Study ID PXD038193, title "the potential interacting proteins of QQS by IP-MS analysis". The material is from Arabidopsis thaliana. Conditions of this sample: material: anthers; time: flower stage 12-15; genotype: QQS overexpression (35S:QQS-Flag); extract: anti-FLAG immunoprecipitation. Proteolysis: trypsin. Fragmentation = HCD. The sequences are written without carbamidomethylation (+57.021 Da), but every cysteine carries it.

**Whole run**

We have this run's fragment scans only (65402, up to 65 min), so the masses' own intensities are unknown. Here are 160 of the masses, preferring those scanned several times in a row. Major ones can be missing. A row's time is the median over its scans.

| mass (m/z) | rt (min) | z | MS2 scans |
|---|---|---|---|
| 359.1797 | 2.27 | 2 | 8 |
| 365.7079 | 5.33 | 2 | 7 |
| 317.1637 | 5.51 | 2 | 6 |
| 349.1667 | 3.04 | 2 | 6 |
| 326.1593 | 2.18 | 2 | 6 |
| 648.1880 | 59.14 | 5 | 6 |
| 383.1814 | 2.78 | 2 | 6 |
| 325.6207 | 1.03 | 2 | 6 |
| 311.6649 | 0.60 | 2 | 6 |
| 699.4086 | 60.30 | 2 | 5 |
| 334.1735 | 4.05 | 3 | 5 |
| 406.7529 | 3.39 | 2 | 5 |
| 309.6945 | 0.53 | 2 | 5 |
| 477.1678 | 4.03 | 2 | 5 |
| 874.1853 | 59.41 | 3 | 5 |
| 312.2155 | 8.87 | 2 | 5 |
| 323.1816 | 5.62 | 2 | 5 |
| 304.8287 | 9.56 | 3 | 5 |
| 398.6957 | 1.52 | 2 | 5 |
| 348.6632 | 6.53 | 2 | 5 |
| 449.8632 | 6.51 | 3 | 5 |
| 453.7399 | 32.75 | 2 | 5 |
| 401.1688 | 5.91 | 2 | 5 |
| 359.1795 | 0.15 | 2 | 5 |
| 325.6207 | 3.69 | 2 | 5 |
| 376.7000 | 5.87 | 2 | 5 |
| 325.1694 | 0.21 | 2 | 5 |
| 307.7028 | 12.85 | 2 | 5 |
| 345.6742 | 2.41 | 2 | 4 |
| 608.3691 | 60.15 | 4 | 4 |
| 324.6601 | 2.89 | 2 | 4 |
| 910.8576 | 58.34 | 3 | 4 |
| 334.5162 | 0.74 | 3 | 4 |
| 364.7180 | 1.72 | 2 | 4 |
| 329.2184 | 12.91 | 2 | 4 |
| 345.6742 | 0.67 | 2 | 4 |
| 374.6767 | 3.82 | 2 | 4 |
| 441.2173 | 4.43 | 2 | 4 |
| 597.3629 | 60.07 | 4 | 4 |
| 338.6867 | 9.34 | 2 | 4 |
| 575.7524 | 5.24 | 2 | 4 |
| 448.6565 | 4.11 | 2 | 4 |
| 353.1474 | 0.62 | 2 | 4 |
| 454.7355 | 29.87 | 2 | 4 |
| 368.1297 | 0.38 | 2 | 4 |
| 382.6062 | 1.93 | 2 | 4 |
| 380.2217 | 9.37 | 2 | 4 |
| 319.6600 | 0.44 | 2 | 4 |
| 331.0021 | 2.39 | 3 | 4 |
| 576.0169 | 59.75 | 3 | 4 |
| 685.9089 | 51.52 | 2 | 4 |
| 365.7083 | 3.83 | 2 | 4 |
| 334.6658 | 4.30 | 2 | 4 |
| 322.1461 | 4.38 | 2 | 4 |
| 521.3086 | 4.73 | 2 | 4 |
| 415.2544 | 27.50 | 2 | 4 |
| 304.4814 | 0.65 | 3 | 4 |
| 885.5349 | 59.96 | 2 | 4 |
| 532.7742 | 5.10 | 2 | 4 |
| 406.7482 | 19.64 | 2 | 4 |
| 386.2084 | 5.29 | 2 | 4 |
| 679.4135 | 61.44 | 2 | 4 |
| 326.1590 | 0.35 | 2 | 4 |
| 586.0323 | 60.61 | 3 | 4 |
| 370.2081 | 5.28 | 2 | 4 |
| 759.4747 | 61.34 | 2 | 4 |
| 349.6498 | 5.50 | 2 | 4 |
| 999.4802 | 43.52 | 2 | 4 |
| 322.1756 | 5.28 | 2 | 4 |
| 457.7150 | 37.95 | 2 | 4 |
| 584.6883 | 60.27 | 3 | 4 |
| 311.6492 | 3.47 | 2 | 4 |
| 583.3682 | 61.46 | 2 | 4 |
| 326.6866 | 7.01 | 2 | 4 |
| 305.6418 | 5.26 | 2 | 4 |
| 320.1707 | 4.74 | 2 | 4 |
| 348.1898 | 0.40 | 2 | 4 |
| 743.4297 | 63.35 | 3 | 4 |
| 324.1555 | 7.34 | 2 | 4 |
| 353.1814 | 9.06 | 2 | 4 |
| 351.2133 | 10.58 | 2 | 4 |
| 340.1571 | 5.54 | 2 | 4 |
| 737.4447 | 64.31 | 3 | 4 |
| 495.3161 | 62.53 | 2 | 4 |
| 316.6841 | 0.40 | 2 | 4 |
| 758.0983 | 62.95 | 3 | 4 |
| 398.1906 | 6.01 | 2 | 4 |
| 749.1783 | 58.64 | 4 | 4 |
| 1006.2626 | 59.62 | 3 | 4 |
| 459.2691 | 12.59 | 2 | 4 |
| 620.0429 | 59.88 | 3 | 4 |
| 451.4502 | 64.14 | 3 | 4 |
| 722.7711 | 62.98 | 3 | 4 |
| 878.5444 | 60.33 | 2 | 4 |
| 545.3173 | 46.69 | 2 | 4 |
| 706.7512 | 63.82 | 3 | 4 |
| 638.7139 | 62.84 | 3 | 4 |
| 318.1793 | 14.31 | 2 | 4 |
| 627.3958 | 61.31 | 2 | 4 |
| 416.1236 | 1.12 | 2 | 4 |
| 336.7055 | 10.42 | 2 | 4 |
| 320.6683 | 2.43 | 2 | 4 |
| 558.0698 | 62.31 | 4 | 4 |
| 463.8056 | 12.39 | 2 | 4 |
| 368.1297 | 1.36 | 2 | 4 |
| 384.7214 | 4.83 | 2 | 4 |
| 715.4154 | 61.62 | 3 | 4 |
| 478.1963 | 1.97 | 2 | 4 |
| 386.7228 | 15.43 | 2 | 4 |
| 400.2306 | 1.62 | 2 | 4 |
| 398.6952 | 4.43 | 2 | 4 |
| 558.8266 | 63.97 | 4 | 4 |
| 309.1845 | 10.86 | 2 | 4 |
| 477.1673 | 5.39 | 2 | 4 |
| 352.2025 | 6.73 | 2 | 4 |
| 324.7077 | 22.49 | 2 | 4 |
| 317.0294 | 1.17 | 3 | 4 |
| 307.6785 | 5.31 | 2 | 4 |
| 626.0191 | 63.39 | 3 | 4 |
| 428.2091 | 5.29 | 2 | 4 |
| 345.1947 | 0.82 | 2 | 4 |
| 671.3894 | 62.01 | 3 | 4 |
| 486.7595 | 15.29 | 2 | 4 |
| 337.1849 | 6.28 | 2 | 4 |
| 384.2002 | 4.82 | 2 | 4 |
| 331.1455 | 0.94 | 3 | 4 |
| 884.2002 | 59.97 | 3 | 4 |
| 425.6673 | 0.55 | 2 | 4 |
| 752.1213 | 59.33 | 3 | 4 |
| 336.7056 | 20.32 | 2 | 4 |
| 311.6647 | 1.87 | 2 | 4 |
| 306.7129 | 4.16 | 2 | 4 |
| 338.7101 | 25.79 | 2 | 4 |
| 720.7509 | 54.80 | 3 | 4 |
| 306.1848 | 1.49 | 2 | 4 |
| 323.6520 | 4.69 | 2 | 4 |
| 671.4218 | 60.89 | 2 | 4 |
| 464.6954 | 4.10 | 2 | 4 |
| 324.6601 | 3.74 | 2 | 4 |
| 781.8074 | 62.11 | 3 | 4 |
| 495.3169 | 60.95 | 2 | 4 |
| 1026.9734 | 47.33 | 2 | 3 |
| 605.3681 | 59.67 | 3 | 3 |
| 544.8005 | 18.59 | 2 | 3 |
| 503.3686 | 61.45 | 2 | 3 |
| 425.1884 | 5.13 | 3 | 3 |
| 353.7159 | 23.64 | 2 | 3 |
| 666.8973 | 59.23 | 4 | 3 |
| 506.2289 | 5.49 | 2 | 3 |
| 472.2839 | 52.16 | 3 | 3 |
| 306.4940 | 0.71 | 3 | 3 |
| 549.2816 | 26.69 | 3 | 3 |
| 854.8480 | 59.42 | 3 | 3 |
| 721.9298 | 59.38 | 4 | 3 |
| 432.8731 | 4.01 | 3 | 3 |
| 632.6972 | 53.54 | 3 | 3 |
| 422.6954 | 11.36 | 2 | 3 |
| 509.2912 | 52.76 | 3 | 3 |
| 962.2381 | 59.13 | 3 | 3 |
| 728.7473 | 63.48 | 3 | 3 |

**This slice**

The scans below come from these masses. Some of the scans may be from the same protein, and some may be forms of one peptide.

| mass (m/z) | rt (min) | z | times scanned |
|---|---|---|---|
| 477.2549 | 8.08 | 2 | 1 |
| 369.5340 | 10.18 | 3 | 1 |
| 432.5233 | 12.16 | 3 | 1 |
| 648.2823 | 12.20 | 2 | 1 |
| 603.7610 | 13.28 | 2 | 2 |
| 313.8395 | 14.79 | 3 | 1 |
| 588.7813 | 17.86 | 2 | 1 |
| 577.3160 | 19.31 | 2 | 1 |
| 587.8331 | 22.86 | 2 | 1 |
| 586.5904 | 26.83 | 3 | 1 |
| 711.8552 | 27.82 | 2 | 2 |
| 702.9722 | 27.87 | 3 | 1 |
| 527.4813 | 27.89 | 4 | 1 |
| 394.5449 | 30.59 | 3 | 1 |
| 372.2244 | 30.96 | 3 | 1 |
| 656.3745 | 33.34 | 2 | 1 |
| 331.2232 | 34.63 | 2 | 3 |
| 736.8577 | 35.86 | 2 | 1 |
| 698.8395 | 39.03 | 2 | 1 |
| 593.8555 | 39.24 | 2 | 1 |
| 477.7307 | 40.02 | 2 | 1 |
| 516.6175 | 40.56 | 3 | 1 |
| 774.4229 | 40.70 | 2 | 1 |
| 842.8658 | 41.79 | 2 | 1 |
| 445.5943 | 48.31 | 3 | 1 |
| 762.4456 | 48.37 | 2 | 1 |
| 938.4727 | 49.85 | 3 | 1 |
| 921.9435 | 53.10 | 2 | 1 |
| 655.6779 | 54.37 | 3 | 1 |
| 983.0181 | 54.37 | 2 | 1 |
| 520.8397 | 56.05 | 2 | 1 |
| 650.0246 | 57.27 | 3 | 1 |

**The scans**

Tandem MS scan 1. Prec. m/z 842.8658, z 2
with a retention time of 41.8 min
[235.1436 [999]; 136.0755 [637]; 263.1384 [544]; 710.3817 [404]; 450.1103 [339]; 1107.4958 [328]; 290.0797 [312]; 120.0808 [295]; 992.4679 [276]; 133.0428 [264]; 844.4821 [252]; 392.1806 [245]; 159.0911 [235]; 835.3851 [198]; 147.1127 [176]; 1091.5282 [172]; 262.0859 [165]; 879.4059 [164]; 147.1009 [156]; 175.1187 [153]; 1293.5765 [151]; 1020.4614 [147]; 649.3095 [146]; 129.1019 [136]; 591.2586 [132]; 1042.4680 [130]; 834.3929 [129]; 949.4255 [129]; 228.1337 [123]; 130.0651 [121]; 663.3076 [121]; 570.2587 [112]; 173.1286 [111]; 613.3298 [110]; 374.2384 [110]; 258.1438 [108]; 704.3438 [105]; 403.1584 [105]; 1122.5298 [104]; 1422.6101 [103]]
Likeliest peptide: CECLEIMCDVVQK as its M+1 isotope - moderate
Source protein: Cullin-associated NEDD8-dissociated protein 1 (CAND1, Q8L5Y6), if the peptide is right
Marked peaks: y1-H2O 129.1019; a1 133.0428; y1 147.1127; y2-NH3 258.1438; a2 262.0859; b2 290.0797; y3 374.2384; b3 450.1103; y7 879.4059

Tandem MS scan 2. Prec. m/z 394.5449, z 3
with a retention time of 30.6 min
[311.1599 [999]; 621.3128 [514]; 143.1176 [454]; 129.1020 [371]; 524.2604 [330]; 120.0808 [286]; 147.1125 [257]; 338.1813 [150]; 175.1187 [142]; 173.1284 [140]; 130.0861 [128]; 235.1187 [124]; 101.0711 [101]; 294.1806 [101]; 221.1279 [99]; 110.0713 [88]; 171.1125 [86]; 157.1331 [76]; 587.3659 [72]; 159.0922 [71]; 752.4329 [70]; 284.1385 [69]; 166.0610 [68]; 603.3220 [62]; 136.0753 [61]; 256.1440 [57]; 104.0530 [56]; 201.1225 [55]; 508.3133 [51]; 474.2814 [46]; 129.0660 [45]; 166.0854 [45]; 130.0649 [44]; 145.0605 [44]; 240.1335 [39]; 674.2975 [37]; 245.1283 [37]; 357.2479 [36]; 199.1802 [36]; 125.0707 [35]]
Likeliest peptide: DGEKPFITFK - strong
Source protein: hypothetical protein (AT9943_LOCUS11343, A0A7G2EMF1)
Marked peaks: F immonium 120.0808; y1-H2O 129.1020; y1-NH3 130.0861; a2 145.0605; y1 147.1125; y2 294.1806; y4 508.3133; y6 752.4329

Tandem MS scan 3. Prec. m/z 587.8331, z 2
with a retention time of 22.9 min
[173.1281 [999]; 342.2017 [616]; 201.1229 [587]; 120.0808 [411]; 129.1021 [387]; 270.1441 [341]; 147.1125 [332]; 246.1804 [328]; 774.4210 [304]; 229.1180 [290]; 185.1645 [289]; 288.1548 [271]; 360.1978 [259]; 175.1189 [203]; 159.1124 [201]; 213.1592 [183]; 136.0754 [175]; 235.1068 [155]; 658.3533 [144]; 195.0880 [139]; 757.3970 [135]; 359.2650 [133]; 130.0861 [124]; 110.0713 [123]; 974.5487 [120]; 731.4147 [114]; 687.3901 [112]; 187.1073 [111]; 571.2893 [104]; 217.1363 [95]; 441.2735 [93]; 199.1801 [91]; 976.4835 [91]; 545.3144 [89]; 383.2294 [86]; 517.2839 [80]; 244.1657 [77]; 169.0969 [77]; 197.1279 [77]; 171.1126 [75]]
Likeliest peptide: SISRSVIQER - strong
Source protein: RNase H type-1 domain-containing protein (AXX17_At2g07140, A0A178VQN2)
Marked peaks: a2 173.1281; y1 175.1189; b2 201.1229; b3-H2O 270.1441; b3 288.1548; y4 545.3144; y6 731.4147; y8 974.5487

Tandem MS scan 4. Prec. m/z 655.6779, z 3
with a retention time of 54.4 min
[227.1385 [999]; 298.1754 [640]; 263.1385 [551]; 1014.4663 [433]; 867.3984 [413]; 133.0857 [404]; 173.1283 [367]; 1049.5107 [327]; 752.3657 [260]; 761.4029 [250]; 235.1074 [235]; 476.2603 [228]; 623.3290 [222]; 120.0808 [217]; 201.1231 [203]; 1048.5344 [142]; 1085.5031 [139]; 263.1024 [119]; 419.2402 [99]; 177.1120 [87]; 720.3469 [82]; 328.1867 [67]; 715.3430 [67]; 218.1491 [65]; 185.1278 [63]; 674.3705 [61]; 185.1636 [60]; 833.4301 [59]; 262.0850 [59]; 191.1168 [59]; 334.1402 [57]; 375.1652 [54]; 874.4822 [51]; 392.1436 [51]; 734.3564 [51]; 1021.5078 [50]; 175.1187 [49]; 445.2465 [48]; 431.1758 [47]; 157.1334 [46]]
Likeliest peptide: TVTCIASLASSLSDDLLAK - strong
Source protein: Cullin-associated NEDD8-dissociated protein 1 (CAND1, Q8L5Y6)
Marked peaks: a2 173.1283; b2 201.1231; y2 218.1491; y6 674.3705; b7-H2O 715.3430; y7 761.4029; y8 874.4822

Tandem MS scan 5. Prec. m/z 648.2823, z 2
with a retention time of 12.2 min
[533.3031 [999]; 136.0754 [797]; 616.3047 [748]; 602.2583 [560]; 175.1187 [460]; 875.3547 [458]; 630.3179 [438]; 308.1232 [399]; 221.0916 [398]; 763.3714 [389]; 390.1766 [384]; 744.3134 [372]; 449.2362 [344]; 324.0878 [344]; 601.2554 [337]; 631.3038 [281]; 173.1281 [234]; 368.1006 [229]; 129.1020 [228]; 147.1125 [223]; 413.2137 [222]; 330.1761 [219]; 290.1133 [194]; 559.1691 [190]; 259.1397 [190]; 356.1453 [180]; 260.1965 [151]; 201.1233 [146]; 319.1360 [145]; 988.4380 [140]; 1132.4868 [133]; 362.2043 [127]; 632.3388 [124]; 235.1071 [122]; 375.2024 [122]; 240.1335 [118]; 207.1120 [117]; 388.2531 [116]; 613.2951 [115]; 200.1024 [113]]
Likeliest peptide: YGSLMTDDHEK - very strong
Source protein: Cullin-associated NEDD8-dissociated protein 1 (CAND1, Q8L5Y6)
Marked peaks: y1-H2O 129.1020; Y immonium 136.0754; y1 147.1125; b2 221.0916; b3-H2O 290.1133; b3 308.1232; y3 413.2137; y6 744.3134; y7 875.3547; y8 988.4380; y10 1132.4868

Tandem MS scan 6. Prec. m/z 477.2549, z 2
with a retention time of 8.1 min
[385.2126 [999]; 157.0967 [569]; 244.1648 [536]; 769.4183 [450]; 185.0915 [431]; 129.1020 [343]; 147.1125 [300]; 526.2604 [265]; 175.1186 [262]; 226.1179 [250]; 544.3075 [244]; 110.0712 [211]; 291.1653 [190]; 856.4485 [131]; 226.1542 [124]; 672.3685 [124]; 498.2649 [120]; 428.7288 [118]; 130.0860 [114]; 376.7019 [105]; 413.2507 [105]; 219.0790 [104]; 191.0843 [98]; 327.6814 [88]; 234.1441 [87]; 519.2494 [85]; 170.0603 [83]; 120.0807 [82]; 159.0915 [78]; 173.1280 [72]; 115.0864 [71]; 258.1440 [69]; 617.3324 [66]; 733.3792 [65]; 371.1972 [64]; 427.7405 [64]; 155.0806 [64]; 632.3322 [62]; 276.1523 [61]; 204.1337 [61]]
Likeliest peptide: PSPQSGGVPK - very strong
Source protein: Cullin-associated NEDD8-dissociated protein 1 (CAND1, Q8L5Y6)
Marked peaks: y1-H2O 129.1020; y1-NH3 130.0860; y1 147.1125; a2 157.0967; b2 185.0915; internal-PQ 226.1179; y2-H2O 226.1542; y2 244.1648; y7-H2O^2 327.6814; y8-NH3^2 376.7019; y8^2 385.2126; y9^2 428.7288; internal-PQSGGV 526.2604; y6 544.3075; y7 672.3685; y8 769.4183; y9 856.4485

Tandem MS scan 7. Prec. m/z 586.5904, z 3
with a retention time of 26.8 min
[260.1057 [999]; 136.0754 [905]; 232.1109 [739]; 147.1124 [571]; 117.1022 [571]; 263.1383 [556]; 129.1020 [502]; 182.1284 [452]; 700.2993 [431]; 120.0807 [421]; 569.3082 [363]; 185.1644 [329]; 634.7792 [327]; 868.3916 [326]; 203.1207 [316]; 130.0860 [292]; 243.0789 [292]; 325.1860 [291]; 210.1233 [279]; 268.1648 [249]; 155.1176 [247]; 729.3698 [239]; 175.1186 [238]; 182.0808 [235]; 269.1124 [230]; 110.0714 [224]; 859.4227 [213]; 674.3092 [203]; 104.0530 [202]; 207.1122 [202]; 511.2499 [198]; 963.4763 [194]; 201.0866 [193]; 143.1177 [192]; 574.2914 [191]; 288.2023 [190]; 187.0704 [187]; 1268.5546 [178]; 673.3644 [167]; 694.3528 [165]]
Likeliest peptide: VCVMGEDVGHYGGSYK - strong
Source protein: Pyruvate dehydrogenase E1 component subunit beta-2, chloroplastic (PDH-E1 BETA, Q9C6Z3) (or a close relative)
Marked peaks: M immonium 104.0530; H immonium 110.0714; y1-H2O 129.1020; y1-NH3 130.0860; Y immonium 136.0754; y1 147.1124; internal-GE 187.0704; a2 232.1109; b2 260.1057; y5 511.2499; y12^2 634.7792; y6 674.3092; y13^2 700.2993; y8 868.3916; y12 1268.5546

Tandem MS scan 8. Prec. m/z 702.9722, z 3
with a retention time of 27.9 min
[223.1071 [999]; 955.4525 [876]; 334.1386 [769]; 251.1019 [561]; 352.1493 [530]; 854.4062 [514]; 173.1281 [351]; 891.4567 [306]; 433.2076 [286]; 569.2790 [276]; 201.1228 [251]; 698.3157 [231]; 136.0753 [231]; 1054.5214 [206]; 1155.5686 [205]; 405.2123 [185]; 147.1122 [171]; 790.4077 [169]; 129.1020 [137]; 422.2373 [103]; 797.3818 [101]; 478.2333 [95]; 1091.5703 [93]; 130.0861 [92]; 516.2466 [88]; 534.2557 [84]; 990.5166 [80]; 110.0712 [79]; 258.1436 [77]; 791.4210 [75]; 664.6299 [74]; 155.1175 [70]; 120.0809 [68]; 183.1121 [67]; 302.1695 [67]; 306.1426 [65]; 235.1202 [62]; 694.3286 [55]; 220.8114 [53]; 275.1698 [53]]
Likeliest peptide: DPHVCVMGEDVGHYGGSYK - weak
Source protein: Pyruvate dehydrogenase E1 component subunit beta-2, chloroplastic (PDH-E1 BETA, Q9C6Z3) (or a close relative), if the peptide is right
Marked peaks: H immonium 110.0712; y1-H2O 129.1020; y1-NH3 130.0861; Y immonium 136.0753; y1 147.1122; y18^3 664.6299
Further peaks fit a co-eluting peptide: SYTVTGVEM(ox)FQK, charge 2, m/z 703.34; its peaks: b2 251.1019; y2 275.1698; b3 352.1493; y3 422.2373; y4 569.2790; y5 698.3157; y6 797.3818; y7 854.4062; y8 955.4525; y9 1054.5214; y10 1155.5686

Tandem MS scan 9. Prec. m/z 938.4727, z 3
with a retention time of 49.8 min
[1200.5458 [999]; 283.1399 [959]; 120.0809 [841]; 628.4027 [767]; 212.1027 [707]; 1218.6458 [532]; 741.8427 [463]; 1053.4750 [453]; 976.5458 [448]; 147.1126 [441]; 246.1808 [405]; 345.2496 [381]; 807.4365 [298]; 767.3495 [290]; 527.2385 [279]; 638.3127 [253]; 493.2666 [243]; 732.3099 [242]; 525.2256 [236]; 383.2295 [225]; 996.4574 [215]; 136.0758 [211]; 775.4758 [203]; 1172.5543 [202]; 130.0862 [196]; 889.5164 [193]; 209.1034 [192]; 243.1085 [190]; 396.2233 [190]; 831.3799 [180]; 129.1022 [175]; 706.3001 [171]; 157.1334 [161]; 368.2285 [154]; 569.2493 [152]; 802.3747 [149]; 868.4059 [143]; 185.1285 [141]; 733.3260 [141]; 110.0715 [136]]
Likeliest peptide: HAGVCLETQGFPNAINQSNFPSVVVK - very strong
Source protein: hypothetical protein (AT9943_LOCUS11343, A0A7G2EMF1)
Marked peaks: H immonium 110.0715; F immonium 120.0809; y1-H2O 129.1022; y1-NH3 130.0862; y1 147.1126; internal-AI-CO 157.1334; internal-AI 185.1285; b2 209.1034; internal-PN 212.1027; internal-NQ 243.1085; y2 246.1808; internal-PNA 283.1399; y3 345.2496; internal-PSVV 383.2295; internal-PNAI 396.2233; b5 525.2256; b10^2 527.2385; y6 628.4027; b6 638.3127; b14-NH3^2 733.3260; b14^2 741.8427; b7 767.3495; y7 775.4758; y15^2 807.4365; b8 868.4059; y8 889.5164; y9 976.5458; b9 996.4574; b10 1053.4750; a11 1172.5543; b11 1200.5458; y11 1218.6458

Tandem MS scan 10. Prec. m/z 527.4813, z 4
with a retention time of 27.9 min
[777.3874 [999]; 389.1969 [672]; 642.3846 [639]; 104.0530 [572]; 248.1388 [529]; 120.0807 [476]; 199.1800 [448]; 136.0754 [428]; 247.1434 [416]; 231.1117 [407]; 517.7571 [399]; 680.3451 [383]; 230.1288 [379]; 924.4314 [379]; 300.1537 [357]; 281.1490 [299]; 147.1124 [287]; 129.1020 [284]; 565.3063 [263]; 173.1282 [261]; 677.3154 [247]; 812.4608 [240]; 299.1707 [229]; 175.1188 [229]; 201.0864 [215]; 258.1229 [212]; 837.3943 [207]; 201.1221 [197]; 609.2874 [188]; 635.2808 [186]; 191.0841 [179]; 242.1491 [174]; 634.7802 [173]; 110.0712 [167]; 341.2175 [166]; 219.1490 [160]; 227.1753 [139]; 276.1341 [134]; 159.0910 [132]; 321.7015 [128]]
Likeliest peptide: DPHVCVMGEDVGHYGGSYK - weak
Source protein: Pyruvate dehydrogenase E1 component subunit beta-2, chloroplastic (PDH-E1 BETA, Q9C6Z3) (or a close relative), if the peptide is right
Marked peaks: M immonium 104.0530; H immonium 110.0712; y1-H2O 129.1020; Y immonium 136.0754; y1 147.1124; y12^2 634.7802; y12^2 M+1 635.2808

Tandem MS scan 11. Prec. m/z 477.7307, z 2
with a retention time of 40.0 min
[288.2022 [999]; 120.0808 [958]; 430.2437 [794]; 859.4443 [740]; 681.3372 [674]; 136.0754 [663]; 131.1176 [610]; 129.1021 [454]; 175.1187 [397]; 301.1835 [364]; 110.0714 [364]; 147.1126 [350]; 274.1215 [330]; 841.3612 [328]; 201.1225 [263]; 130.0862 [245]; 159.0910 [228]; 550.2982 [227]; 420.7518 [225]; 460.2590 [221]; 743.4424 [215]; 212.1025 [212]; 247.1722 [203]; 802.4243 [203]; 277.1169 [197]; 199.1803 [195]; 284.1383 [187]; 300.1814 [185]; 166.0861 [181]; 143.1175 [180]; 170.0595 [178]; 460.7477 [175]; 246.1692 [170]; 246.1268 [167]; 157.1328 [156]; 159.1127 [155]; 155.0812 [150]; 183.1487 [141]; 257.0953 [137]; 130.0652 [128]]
Likeliest peptide: LCMFDLR - very strong
Source protein: Vacuolar fusion protein CCZ1 homolog A (CCZ1A, F4I2S4)
Marked peaks: F immonium 120.0808; y1 175.1187; a2 246.1268; b2 274.1215; y2 288.2022; y4 550.2982; y5 681.3372; y6 841.3612

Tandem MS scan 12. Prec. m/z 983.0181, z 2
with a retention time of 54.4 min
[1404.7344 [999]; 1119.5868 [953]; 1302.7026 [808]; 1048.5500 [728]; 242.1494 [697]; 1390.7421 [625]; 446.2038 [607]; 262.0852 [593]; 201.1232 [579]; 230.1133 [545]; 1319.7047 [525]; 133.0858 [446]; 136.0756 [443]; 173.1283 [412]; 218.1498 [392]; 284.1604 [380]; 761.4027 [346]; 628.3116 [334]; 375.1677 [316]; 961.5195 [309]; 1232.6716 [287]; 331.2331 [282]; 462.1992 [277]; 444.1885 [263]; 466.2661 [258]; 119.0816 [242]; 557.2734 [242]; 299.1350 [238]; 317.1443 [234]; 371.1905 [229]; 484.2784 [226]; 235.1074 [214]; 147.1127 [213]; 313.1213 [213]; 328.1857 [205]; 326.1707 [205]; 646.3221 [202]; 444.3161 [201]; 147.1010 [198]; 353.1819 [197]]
Same neutral mass as scan 4, in a different charge state and at about the same time. Shared peaks include scan 4's b2, y2 and y7.
Likeliest peptide: TVTCIASLASSLSDDLLAK - very strong
Source protein: Cullin-associated NEDD8-dissociated protein 1 (CAND1, Q8L5Y6)
Marked peaks: y1 147.1127; a2 173.1283; b2 201.1232; y2 218.1498; internal-TC 262.0852; b3-H2O 284.1604; y3 331.2331; internal-TCI 375.1677; b4-H2O 444.1885; y4 444.3161; internal-TCIA 446.2038; b4 462.1992; b5-H2O 557.2734; b6-H2O 628.3116; b6 646.3221; y7 761.4027; y9 961.5195; y10 1048.5500; y11 1119.5868; y12 1232.6716; y13 1319.7047; y14 1390.7421

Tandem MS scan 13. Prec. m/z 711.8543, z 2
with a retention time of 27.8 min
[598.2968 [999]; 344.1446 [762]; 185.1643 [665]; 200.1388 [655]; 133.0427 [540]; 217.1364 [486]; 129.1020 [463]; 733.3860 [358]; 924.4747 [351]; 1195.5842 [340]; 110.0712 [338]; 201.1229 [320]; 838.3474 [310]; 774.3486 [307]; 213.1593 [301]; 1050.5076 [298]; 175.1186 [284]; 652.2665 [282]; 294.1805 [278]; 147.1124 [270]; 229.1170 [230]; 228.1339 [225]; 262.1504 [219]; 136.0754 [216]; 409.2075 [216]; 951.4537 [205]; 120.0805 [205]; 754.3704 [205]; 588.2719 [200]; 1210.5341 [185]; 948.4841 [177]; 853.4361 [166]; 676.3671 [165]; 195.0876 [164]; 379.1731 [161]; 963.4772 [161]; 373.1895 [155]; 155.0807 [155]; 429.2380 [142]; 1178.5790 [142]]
Likeliest peptide: VLCSTEGPAVDFK - very strong
Source protein: Spermine synthase (SPMS, Q94BN2)
Marked peaks: F immonium 120.0805; y1-H2O 129.1020; C(cam) immonium 133.0427; y1 147.1124; a2 185.1643; b2 213.1593; y2 294.1805; b3 373.1895; y3 409.2075; y6 676.3671; y7 733.3860; y9 963.4772; y10 1050.5076; y11 1210.5341

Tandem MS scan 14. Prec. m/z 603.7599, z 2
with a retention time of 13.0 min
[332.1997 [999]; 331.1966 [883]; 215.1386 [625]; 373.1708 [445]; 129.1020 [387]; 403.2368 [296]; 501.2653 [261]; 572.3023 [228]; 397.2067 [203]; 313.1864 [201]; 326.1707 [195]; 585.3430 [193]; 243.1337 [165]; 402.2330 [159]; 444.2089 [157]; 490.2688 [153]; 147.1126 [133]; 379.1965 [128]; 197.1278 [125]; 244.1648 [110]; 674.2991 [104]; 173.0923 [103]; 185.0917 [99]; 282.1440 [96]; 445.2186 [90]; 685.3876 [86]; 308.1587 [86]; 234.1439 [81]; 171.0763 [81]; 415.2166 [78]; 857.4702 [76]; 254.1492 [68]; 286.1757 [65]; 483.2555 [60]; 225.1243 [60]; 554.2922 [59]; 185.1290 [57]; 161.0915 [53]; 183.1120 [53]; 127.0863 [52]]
Likeliest peptide: AMACVPEDDAK - weak
Source protein: Spermine synthase (SPMS, Q94BN2), if the peptide is right
Marked peaks: y1-H2O 129.1020; y1 147.1126; y6 674.2991

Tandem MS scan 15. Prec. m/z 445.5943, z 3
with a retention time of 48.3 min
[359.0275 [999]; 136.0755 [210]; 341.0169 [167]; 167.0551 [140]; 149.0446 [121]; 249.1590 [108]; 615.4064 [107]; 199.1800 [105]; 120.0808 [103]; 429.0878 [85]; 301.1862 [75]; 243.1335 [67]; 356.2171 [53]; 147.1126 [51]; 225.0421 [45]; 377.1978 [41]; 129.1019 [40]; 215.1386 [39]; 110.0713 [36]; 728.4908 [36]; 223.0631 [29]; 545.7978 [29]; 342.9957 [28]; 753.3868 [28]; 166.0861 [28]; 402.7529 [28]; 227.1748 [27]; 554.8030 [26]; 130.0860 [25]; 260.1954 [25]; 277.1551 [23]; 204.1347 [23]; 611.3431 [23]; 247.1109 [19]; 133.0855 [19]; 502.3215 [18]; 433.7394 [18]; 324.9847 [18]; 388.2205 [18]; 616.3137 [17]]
Likeliest peptide: LLELLHDLSPGK - very strong
Source protein: hypothetical protein (At5g18940, A0A178UE06)
Marked peaks: H immonium 110.0713; y1-H2O 129.1019; y1-NH3 130.0860; y1 147.1126; a2 199.1800; y2 204.1347; b2 227.1748; y3 301.1862; b3 356.2171; y7^2 377.1978; y4 388.2205; y8^2 433.7394; y10-H2O^2 545.7978; y10^2 554.8030; y11^2 611.3431; y7 753.3868

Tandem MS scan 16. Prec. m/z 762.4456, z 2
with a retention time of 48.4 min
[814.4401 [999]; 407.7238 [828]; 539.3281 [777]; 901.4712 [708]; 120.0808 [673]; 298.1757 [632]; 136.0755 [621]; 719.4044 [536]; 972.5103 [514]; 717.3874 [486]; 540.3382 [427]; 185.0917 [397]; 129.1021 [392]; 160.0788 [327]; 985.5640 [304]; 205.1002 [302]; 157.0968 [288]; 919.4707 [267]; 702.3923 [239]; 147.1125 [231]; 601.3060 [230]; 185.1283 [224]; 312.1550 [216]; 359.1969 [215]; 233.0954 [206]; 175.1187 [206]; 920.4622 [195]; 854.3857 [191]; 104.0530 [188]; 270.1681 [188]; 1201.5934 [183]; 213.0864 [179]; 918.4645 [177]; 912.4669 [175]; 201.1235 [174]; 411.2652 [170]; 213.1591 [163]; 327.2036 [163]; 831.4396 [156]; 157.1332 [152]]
Likeliest peptide: SPLLQGQALLDLQK - strong
Source protein: Cullin-associated NEDD8-dissociated protein 1 (CAND1, Q8L5Y6)
Marked peaks: y1-H2O 129.1021; y1 147.1125; a2 157.0968; b2 185.0917; b3 298.1757; y9 985.5640
Further peaks fit a co-eluting peptide: VPDVEKPSFMAIASPPSLASSR, charge 3, m/z 762.73; its peaks: y1 175.1187; b3 312.1550; y7 717.3874; y8 814.4401; y9 901.4712; y10 972.5103; b11 1201.5934

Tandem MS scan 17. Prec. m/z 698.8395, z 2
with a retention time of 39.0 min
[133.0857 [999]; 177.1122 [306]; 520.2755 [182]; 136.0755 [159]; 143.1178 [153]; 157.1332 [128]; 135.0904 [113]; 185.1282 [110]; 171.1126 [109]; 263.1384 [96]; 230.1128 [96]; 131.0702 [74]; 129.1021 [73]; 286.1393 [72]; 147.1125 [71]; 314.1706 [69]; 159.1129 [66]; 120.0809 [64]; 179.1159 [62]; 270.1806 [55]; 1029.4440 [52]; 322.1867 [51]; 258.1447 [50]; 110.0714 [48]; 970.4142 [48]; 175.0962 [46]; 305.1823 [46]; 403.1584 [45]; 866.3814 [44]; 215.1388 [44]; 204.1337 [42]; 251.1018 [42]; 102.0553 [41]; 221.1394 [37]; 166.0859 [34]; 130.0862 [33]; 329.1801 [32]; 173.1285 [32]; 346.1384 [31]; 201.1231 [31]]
Likeliest peptide: ALELCCTLMTGK - strong
Source protein: Cullin-associated NEDD8-dissociated protein 1 (CAND1, Q8L5Y6)
Marked peaks: E immonium 102.0553; y1-H2O 129.1021; y1-NH3 130.0862; y1 147.1125; a2 157.1332; b2 185.1282; y2 204.1337; y3 305.1823; b3 314.1706; y8 970.4142

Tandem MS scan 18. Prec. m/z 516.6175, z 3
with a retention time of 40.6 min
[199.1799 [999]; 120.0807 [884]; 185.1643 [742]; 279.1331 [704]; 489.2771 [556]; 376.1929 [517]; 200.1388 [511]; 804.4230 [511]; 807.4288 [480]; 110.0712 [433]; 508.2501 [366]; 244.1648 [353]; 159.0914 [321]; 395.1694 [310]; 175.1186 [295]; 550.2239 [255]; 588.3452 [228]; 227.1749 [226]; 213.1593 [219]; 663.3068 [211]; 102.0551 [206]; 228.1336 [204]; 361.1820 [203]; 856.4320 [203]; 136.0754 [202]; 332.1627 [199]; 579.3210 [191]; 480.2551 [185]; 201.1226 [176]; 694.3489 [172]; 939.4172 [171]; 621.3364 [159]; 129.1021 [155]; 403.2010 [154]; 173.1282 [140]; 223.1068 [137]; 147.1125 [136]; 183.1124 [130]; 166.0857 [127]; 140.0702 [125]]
Likeliest peptide: LVLASHAPPVFHPY - weak
Source protein: Cullin-associated NEDD8-dissociated protein 1 (CAND1, Q8L5Y6), if the peptide is right
Marked peaks: H immonium 110.0712; F immonium 120.0807; Y immonium 136.0754; a2 185.1643; b2 213.1593; y2 279.1331; y7 856.4320

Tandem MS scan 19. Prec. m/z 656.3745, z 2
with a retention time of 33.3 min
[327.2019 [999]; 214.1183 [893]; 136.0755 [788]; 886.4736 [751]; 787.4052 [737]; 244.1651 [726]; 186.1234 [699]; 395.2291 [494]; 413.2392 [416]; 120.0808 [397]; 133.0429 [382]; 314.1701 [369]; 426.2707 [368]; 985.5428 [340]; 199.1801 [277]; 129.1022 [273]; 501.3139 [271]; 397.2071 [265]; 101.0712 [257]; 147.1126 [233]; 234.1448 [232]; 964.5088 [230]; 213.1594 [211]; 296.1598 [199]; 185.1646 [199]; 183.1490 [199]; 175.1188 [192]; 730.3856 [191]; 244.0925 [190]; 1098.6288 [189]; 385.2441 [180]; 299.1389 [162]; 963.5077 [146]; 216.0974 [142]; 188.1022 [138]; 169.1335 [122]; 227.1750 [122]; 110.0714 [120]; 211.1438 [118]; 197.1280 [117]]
Likeliest peptide: NVLVVGGGDGGVLR - very strong
Source protein: Spermine synthase (SPMS, Q94BN2)
Marked peaks: y1 175.1188; internal-VL-CO 185.1646; a2 186.1234; internal-VL 213.1594; b2 214.1183; b3 327.2019; b4 426.2707; y5 501.3139; y8 730.3856; y9 787.4052; y10 886.4736; y11 985.5428; y12 1098.6288

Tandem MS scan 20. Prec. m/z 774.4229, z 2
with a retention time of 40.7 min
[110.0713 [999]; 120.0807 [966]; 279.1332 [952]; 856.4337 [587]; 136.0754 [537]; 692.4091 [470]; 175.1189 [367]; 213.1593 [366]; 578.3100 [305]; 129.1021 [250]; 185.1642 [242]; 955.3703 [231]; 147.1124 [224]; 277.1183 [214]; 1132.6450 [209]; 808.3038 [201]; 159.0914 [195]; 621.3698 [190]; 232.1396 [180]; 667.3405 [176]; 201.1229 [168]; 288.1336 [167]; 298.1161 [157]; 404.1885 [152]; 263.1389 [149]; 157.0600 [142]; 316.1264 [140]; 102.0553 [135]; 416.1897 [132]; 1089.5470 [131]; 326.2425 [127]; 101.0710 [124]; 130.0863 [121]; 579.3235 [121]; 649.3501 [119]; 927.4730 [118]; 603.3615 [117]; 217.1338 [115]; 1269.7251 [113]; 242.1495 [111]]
Likeliest peptide: LVLASHAPPVFHPY - strong
Source protein: Cullin-associated NEDD8-dissociated protein 1 (CAND1, Q8L5Y6)
Marked peaks: H immonium 110.0713; F immonium 120.0807; Y immonium 136.0754; a2 185.1642; b2 213.1593; y2 279.1332; b3 326.2425; y3 416.1897; internal-PPVFH 578.3100; b6-H2O 603.3615; b6 621.3698; b7 692.4091; y7 856.4337; y8 927.4730; b11 1132.6450

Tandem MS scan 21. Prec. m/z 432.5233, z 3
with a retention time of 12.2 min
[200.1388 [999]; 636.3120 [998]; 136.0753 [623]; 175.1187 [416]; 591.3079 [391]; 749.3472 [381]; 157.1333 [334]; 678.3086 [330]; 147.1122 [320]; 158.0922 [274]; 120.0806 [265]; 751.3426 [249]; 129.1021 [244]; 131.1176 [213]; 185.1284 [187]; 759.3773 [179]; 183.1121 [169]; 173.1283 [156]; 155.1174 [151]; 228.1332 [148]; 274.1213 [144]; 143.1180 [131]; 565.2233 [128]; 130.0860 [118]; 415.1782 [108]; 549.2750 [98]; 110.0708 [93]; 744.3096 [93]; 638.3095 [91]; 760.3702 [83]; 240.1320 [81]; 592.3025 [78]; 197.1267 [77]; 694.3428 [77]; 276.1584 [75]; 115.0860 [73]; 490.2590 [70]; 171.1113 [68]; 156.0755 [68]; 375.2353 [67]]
Likeliest peptide: YGSLMTDDHEK - strong
Source protein: Cullin-associated NEDD8-dissociated protein 1 (CAND1, Q8L5Y6)
Marked peaks: H immonium 110.0708; y1-H2O 129.1021; y1-NH3 130.0860; Y immonium 136.0753; y1 147.1122; y2 276.1584; y6 744.3096

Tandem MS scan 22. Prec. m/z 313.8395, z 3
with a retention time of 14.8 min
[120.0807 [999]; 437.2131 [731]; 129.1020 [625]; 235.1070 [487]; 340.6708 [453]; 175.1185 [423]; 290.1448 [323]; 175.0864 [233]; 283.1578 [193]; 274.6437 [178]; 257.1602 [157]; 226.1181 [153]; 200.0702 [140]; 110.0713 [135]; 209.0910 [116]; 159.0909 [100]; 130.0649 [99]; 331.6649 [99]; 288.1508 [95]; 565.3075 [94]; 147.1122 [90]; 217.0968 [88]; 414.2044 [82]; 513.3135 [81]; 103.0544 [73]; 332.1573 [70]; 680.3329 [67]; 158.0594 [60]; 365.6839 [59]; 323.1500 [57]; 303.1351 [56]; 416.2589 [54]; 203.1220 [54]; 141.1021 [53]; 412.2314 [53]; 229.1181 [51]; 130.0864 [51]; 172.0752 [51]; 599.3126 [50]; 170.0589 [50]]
Likeliest peptide: IWEVAGHK - strong
Source protein: a variant or close relative of hypothetical protein (AT9943_LOCUS11343, A0A7G2EMF1)
Marked peaks: H immonium 110.0713; y1-H2O 129.1020; y1-NH3 130.0864; y1 147.1122; W immonium 159.0909; y4 412.2314; b5 599.3126

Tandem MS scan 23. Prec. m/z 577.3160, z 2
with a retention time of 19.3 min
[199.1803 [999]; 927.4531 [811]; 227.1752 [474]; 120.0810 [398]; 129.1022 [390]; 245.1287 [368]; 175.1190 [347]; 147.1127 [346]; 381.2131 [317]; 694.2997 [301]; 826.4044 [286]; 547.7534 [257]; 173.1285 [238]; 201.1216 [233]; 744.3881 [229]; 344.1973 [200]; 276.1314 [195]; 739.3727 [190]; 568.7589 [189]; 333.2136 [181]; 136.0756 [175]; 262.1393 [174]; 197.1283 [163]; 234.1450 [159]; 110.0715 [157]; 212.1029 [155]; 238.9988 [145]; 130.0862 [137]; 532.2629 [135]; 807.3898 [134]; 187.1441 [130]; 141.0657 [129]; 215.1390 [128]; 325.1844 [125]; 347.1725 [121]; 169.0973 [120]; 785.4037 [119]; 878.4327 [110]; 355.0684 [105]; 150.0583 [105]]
Likeliest peptide: LLTSSNYVTR - strong
Source protein: hypothetical protein (At5g18940, A0A178UE06)
Marked peaks: Y immonium 136.0756; y1 175.1190; a2 199.1803; b2 227.1752; y6 739.3727; y7 826.4044; y8 927.4531

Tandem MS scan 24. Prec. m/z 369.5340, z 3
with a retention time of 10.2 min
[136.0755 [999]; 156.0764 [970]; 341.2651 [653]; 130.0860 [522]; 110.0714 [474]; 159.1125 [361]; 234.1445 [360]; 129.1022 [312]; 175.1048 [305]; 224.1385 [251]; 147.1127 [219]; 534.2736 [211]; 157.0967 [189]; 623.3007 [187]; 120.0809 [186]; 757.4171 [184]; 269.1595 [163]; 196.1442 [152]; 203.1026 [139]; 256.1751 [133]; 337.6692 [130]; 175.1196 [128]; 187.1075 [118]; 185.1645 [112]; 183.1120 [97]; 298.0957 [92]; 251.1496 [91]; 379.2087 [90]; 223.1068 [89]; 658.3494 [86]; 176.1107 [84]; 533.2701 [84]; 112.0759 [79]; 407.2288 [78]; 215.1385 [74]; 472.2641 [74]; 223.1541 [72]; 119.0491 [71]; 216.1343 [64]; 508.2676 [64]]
Likeliest peptide: YSVVERPEK - very strong
Source protein: Cullin-associated NEDD8-dissociated protein 1 (CAND1, Q8L5Y6)
Marked peaks: y1-H2O 129.1022; y1-NH3 130.0860; Y immonium 136.0755; y1 147.1127; y3^2 187.1075; a2 223.1068; y6^2 379.2087; y8^2 472.2641; y5 658.3494; y6 757.4171

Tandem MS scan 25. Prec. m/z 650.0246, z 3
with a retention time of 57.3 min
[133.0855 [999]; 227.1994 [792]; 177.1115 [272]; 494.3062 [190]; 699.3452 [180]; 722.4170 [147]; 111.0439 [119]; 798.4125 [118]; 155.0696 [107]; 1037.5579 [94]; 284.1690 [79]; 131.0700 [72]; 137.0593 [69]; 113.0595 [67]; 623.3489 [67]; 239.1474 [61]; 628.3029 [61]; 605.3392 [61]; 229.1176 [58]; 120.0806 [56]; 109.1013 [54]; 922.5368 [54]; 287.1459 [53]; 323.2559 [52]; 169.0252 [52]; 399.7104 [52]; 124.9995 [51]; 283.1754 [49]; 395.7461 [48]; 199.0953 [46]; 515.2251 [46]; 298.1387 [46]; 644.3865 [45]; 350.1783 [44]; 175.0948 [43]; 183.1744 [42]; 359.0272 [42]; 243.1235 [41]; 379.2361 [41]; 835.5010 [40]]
Likeliest peptide: CPSAVLAVLDSLVEPLHK - very strong
Source protein: Cullin-associated NEDD8-dissociated protein 1 (CAND1, Q8L5Y6)
Marked peaks: y2 284.1690; y4 494.3062; b5 515.2251; y5-H2O 605.3392; y5 623.3489; b6 628.3029; b7 699.3452; y6 722.4170; b8 798.4125; y7 835.5010; y8 922.5368; y9 1037.5579

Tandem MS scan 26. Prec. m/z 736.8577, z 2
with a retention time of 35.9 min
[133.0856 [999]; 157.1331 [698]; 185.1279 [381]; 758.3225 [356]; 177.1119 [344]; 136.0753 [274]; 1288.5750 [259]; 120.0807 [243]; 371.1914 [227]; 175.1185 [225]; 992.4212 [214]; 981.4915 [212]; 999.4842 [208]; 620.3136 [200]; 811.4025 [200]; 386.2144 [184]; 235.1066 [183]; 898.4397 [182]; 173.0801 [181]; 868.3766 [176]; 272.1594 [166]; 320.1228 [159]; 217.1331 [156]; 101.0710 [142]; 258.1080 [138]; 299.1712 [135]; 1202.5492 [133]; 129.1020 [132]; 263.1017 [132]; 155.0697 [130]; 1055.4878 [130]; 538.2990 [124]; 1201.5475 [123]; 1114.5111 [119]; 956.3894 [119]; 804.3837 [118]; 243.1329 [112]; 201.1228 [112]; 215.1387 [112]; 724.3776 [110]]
Likeliest peptide: ALSSDTSSWSYLR - very strong
Source protein: Vacuolar fusion protein CCZ1 homolog A (CCZ1A, F4I2S4)
Marked peaks: Y immonium 136.0753; a2 157.1331; y1 175.1185; b2 185.1279; b3 272.1594; y4 538.2990; y5 724.3776; y6 811.4025; y7 898.4397; y8 999.4842; y9 1114.5111; y10 1201.5475; y10 M+1 1202.5492; y11 1288.5750
Further peaks fit a co-eluting peptide: DFGYSFPCDGPGR, charge 2, m/z 737.81; its peaks: b2 263.1017; b3 320.1228; y4 386.2144; y7 758.3225; y9 992.4212

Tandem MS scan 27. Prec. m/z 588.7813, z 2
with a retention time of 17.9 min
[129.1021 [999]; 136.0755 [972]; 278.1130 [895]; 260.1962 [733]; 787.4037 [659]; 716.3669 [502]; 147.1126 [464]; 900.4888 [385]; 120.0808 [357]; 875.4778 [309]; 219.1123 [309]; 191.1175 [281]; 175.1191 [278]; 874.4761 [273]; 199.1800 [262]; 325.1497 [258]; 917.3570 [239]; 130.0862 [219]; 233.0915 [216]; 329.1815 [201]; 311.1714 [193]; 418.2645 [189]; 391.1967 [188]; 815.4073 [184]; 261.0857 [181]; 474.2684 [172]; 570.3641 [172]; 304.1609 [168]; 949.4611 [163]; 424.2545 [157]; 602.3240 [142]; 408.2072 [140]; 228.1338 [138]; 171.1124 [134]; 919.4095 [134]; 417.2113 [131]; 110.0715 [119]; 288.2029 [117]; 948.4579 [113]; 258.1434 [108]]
Likeliest peptide: SGLEDHYDLK - strong
Source protein: Cullin-associated NEDD8-dissociated protein 1 (CAND1, Q8L5Y6)
Marked peaks: H immonium 110.0715; y1-H2O 129.1021; y1-NH3 130.0862; Y immonium 136.0755; y1 147.1126; b3 258.1434; y2 260.1962; b8 917.3570; y7 919.4095

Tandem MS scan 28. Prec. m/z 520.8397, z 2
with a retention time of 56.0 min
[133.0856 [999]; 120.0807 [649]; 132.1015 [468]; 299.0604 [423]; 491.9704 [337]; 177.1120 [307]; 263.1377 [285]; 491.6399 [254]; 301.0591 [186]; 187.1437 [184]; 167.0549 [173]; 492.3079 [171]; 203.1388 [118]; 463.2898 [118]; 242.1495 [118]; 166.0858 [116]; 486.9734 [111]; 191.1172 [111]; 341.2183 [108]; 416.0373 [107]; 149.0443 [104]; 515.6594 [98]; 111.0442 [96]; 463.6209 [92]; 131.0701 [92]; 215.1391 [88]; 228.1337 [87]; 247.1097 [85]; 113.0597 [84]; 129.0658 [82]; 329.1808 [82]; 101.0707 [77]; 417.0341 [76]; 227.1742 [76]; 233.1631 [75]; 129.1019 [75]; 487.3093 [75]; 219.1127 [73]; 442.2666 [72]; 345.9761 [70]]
Likeliest peptide: LLNTLLLQL - weak
Source protein: Cullin-associated NEDD8-dissociated protein 1 (CAND1, Q8L5Y6), if the peptide is right
Marked peaks: Q immonium 101.0707; y1 132.1015; b2 227.1742; y2-H2O 242.1495; b3 341.2183; b4 442.2666

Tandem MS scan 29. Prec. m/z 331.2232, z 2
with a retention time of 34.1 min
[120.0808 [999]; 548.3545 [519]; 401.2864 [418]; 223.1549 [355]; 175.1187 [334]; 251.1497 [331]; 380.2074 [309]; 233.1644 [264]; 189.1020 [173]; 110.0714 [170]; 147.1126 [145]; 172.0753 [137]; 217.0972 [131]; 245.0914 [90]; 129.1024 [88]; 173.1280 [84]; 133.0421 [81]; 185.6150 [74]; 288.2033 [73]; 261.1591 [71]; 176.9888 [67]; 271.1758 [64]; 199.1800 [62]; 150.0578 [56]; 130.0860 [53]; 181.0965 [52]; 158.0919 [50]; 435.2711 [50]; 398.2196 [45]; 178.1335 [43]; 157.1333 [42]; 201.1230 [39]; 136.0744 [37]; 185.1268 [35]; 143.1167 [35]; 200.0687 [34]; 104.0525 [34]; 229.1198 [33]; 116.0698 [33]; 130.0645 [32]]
Likeliest peptide: no confident match

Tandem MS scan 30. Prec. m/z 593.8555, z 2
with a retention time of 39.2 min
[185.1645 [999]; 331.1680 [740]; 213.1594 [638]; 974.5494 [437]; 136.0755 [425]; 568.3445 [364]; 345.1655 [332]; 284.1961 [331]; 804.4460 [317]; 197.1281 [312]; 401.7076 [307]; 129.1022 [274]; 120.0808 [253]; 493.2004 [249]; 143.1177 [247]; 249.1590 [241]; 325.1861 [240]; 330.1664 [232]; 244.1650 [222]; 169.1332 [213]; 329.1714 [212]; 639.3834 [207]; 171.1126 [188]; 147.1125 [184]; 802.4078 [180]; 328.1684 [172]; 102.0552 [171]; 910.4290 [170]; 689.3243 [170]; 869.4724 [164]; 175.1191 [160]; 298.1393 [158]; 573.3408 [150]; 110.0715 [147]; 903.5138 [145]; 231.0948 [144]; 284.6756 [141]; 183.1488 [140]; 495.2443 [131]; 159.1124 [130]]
Likeliest peptide: IVAVSDITGAIK - strong
Source protein: Glutamate dehydrogenase 1 (GDH1, Q43314)
Marked peaks: y1-H2O 129.1022; y1 147.1125; a2 185.1645; b2 213.1594; b3 284.1961; internal-DIT 330.1664; y8 804.4460; y9 903.5138; y10 974.5494

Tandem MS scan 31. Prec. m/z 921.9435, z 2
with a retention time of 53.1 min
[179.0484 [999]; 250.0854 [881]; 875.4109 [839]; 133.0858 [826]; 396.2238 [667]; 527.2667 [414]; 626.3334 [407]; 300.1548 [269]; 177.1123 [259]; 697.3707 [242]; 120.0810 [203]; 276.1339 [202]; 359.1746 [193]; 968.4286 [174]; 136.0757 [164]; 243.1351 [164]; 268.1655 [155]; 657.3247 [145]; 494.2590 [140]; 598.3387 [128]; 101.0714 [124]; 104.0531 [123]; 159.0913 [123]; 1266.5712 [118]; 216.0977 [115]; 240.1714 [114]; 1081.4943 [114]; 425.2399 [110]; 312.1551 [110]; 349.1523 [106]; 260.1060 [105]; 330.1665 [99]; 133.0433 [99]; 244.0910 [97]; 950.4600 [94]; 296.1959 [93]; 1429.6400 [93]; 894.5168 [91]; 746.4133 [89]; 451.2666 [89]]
Likeliest peptide: LESYFQSIPGIQMVAC - strong
Source protein: Pyruvate dehydrogenase E1 component subunit beta-2, chloroplastic (PDH-E1 BETA, Q9C6Z3) (or a close relative)
Marked peaks: Q immonium 101.0714; M immonium 104.0531; F immonium 120.0810; C(cam) immonium 133.0433; Y immonium 136.0757; y1 179.0484; b2 243.1351; y2 250.0854; internal-IPG 268.1655; b3-H2O 312.1551; b3 330.1665; y3 349.1523; internal-QMV 359.1746; internal-PGIQ 396.2238; internal-PGIQM 527.2667; internal-PGIQMV 626.3334; y8 875.4109; b8-H2O 950.4600

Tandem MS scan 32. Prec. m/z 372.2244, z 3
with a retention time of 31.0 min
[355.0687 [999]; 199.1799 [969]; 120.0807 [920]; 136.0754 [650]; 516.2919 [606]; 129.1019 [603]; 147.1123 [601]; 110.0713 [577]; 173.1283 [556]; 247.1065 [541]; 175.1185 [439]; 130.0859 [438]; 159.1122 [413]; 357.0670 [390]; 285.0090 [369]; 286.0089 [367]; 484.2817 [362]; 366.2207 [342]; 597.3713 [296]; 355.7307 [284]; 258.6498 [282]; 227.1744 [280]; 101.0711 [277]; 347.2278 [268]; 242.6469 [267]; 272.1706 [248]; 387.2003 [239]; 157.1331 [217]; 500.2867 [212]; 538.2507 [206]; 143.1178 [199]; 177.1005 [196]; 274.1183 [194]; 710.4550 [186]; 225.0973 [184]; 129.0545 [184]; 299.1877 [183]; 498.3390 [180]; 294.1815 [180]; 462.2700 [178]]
Likeliest peptide: QYILLHSLK - very strong
Source protein: Cullin-associated NEDD8-dissociated protein 1 (CAND1, Q8L5Y6)
Marked peaks: a1 101.0711; H immonium 110.0713; y1-H2O 129.1019; y1-NH3 130.0859; Y immonium 136.0754; y1 147.1123; y4^2 242.6469; b2-H2O 274.1183; y5^2 299.1877; y3 347.2278; y6^2 355.7307; precursor-H2O^3 366.2207; b3-H2O 387.2003; y4 484.2817; b4-H2O 500.2867; y5 597.3713; y6 710.4550

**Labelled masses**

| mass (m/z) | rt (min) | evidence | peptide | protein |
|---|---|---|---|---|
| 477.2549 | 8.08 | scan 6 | PSPQSGGVPK | CAND1 |
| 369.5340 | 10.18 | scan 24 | YSVVERPEK | CAND1 |
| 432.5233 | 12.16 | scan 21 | YGSLMTDDHEK | CAND1 |
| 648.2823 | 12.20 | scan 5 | YGSLMTDDHEK | CAND1 |
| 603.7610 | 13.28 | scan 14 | AMACVPEDDAK (uncertain) | SPMS, if the peptide is right |
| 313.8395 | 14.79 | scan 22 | IWEVAGHK | a variant or close relative of hypothetical protein (A0A7G2EMF1) |
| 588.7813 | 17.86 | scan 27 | SGLEDHYDLK | CAND1 |
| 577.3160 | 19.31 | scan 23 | LLTSSNYVTR | hypothetical protein (A0A178UE06) |
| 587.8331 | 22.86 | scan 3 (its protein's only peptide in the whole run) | SISRSVIQER | RNase H type-1 domain-containing protein (A0A178VQN2) (rests on one peptide) |
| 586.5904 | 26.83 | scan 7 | VCVMGEDVGHYGGSYK | PDH-E1 BETA (or a close relative) |
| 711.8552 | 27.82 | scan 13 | VLCSTEGPAVDFK | SPMS |
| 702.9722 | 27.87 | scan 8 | DPHVCVMGEDVGHYGGSYK (uncertain) | PDH-E1 BETA (or a close relative), if the peptide is right |
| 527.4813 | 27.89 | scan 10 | DPHVCVMGEDVGHYGGSYK (uncertain) | PDH-E1 BETA (or a close relative), if the peptide is right |
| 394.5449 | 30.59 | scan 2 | DGEKPFITFK | hypothetical protein (A0A7G2EMF1) |
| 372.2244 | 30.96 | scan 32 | QYILLHSLK | CAND1 |
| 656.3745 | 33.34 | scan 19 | NVLVVGGGDGGVLR | SPMS |
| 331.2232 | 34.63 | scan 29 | not assigned | - |
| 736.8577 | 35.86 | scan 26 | ALSSDTSSWSYLR | CCZ1A |
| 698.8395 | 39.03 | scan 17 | ALELCCTLMTGK | CAND1 |
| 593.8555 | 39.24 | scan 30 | IVAVSDITGAIK | GDH1 |
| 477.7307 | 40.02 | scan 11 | LCMFDLR | CCZ1A |
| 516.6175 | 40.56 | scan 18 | LVLASHAPPVFHPY (only a guess) | CAND1, if the peptide is right |
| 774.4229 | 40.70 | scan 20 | LVLASHAPPVFHPY | CAND1 |
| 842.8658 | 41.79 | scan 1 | CECLEIMCDVVQK as its M+1 isotope (uncertain) | CAND1, if the peptide is right |
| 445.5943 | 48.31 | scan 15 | LLELLHDLSPGK | hypothetical protein (A0A178UE06) |
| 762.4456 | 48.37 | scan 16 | SPLLQGQALLDLQK | CAND1 |
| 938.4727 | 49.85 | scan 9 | HAGVCLETQGFPNAINQSNFPSVVVK | hypothetical protein (A0A7G2EMF1) |
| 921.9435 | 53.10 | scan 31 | LESYFQSIPGIQMVAC | PDH-E1 BETA (or a close relative) |
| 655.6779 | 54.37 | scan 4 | TVTCIASLASSLSDDLLAK | CAND1 |
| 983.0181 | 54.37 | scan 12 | TVTCIASLASSLSDDLLAK | CAND1 |
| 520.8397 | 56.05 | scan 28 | LLNTLLLQL (uncertain) | CAND1, if the peptide is right |
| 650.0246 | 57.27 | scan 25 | CPSAVLAVLDSLVEPLHK | CAND1 |

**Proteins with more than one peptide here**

- Scans 2, 9 and 22: 3 peptides of hypothetical protein (AT9943_LOCUS11343, A0A7G2EMF1) or of its close relatives.
- Scans 4, 5, 6, 12, 16, 17, 20, 21, 24, 25, 27 and 32: 10 peptides of Cullin-associated NEDD8-dissociated protein 1 (CAND1, Q8L5Y6). These scans cover residues 161-171, 191-209, 496-509, 705-716, 740-753, 779-788, 903-911, 991-999, 1112-1121 and 1135-1152 of its 1219 residues. Scans 1, 18 and 28 may belong here too.
- Scans 7 and 31: 2 peptides of Pyruvate dehydrogenase E1 component subunit beta-2, chloroplastic (PDH-E1 BETA, Q9C6Z3). These scans cover residues 106-121 and 215-230 of its 406 residues. Each could also come from a close relative. Scans 8 and 10 may belong here too.
- Scans 11 and 26: 2 peptides of Vacuolar fusion protein CCZ1 homolog A (CCZ1A, F4I2S4). These scans cover residues 13-19 and 251-263 of its 515 residues.
- Scans 13 and 19: 2 peptides of Spermine synthase (SPMS, Q94BN2). These scans cover residues 146-159 and 300-312 of its 359 residues. Scan 14 may belong here too.
- Scans 15 and 23: 2 peptides of hypothetical protein (At5g18940, A0A178UE06). These scans cover residues 220-229 and 305-316 of its 345 residues.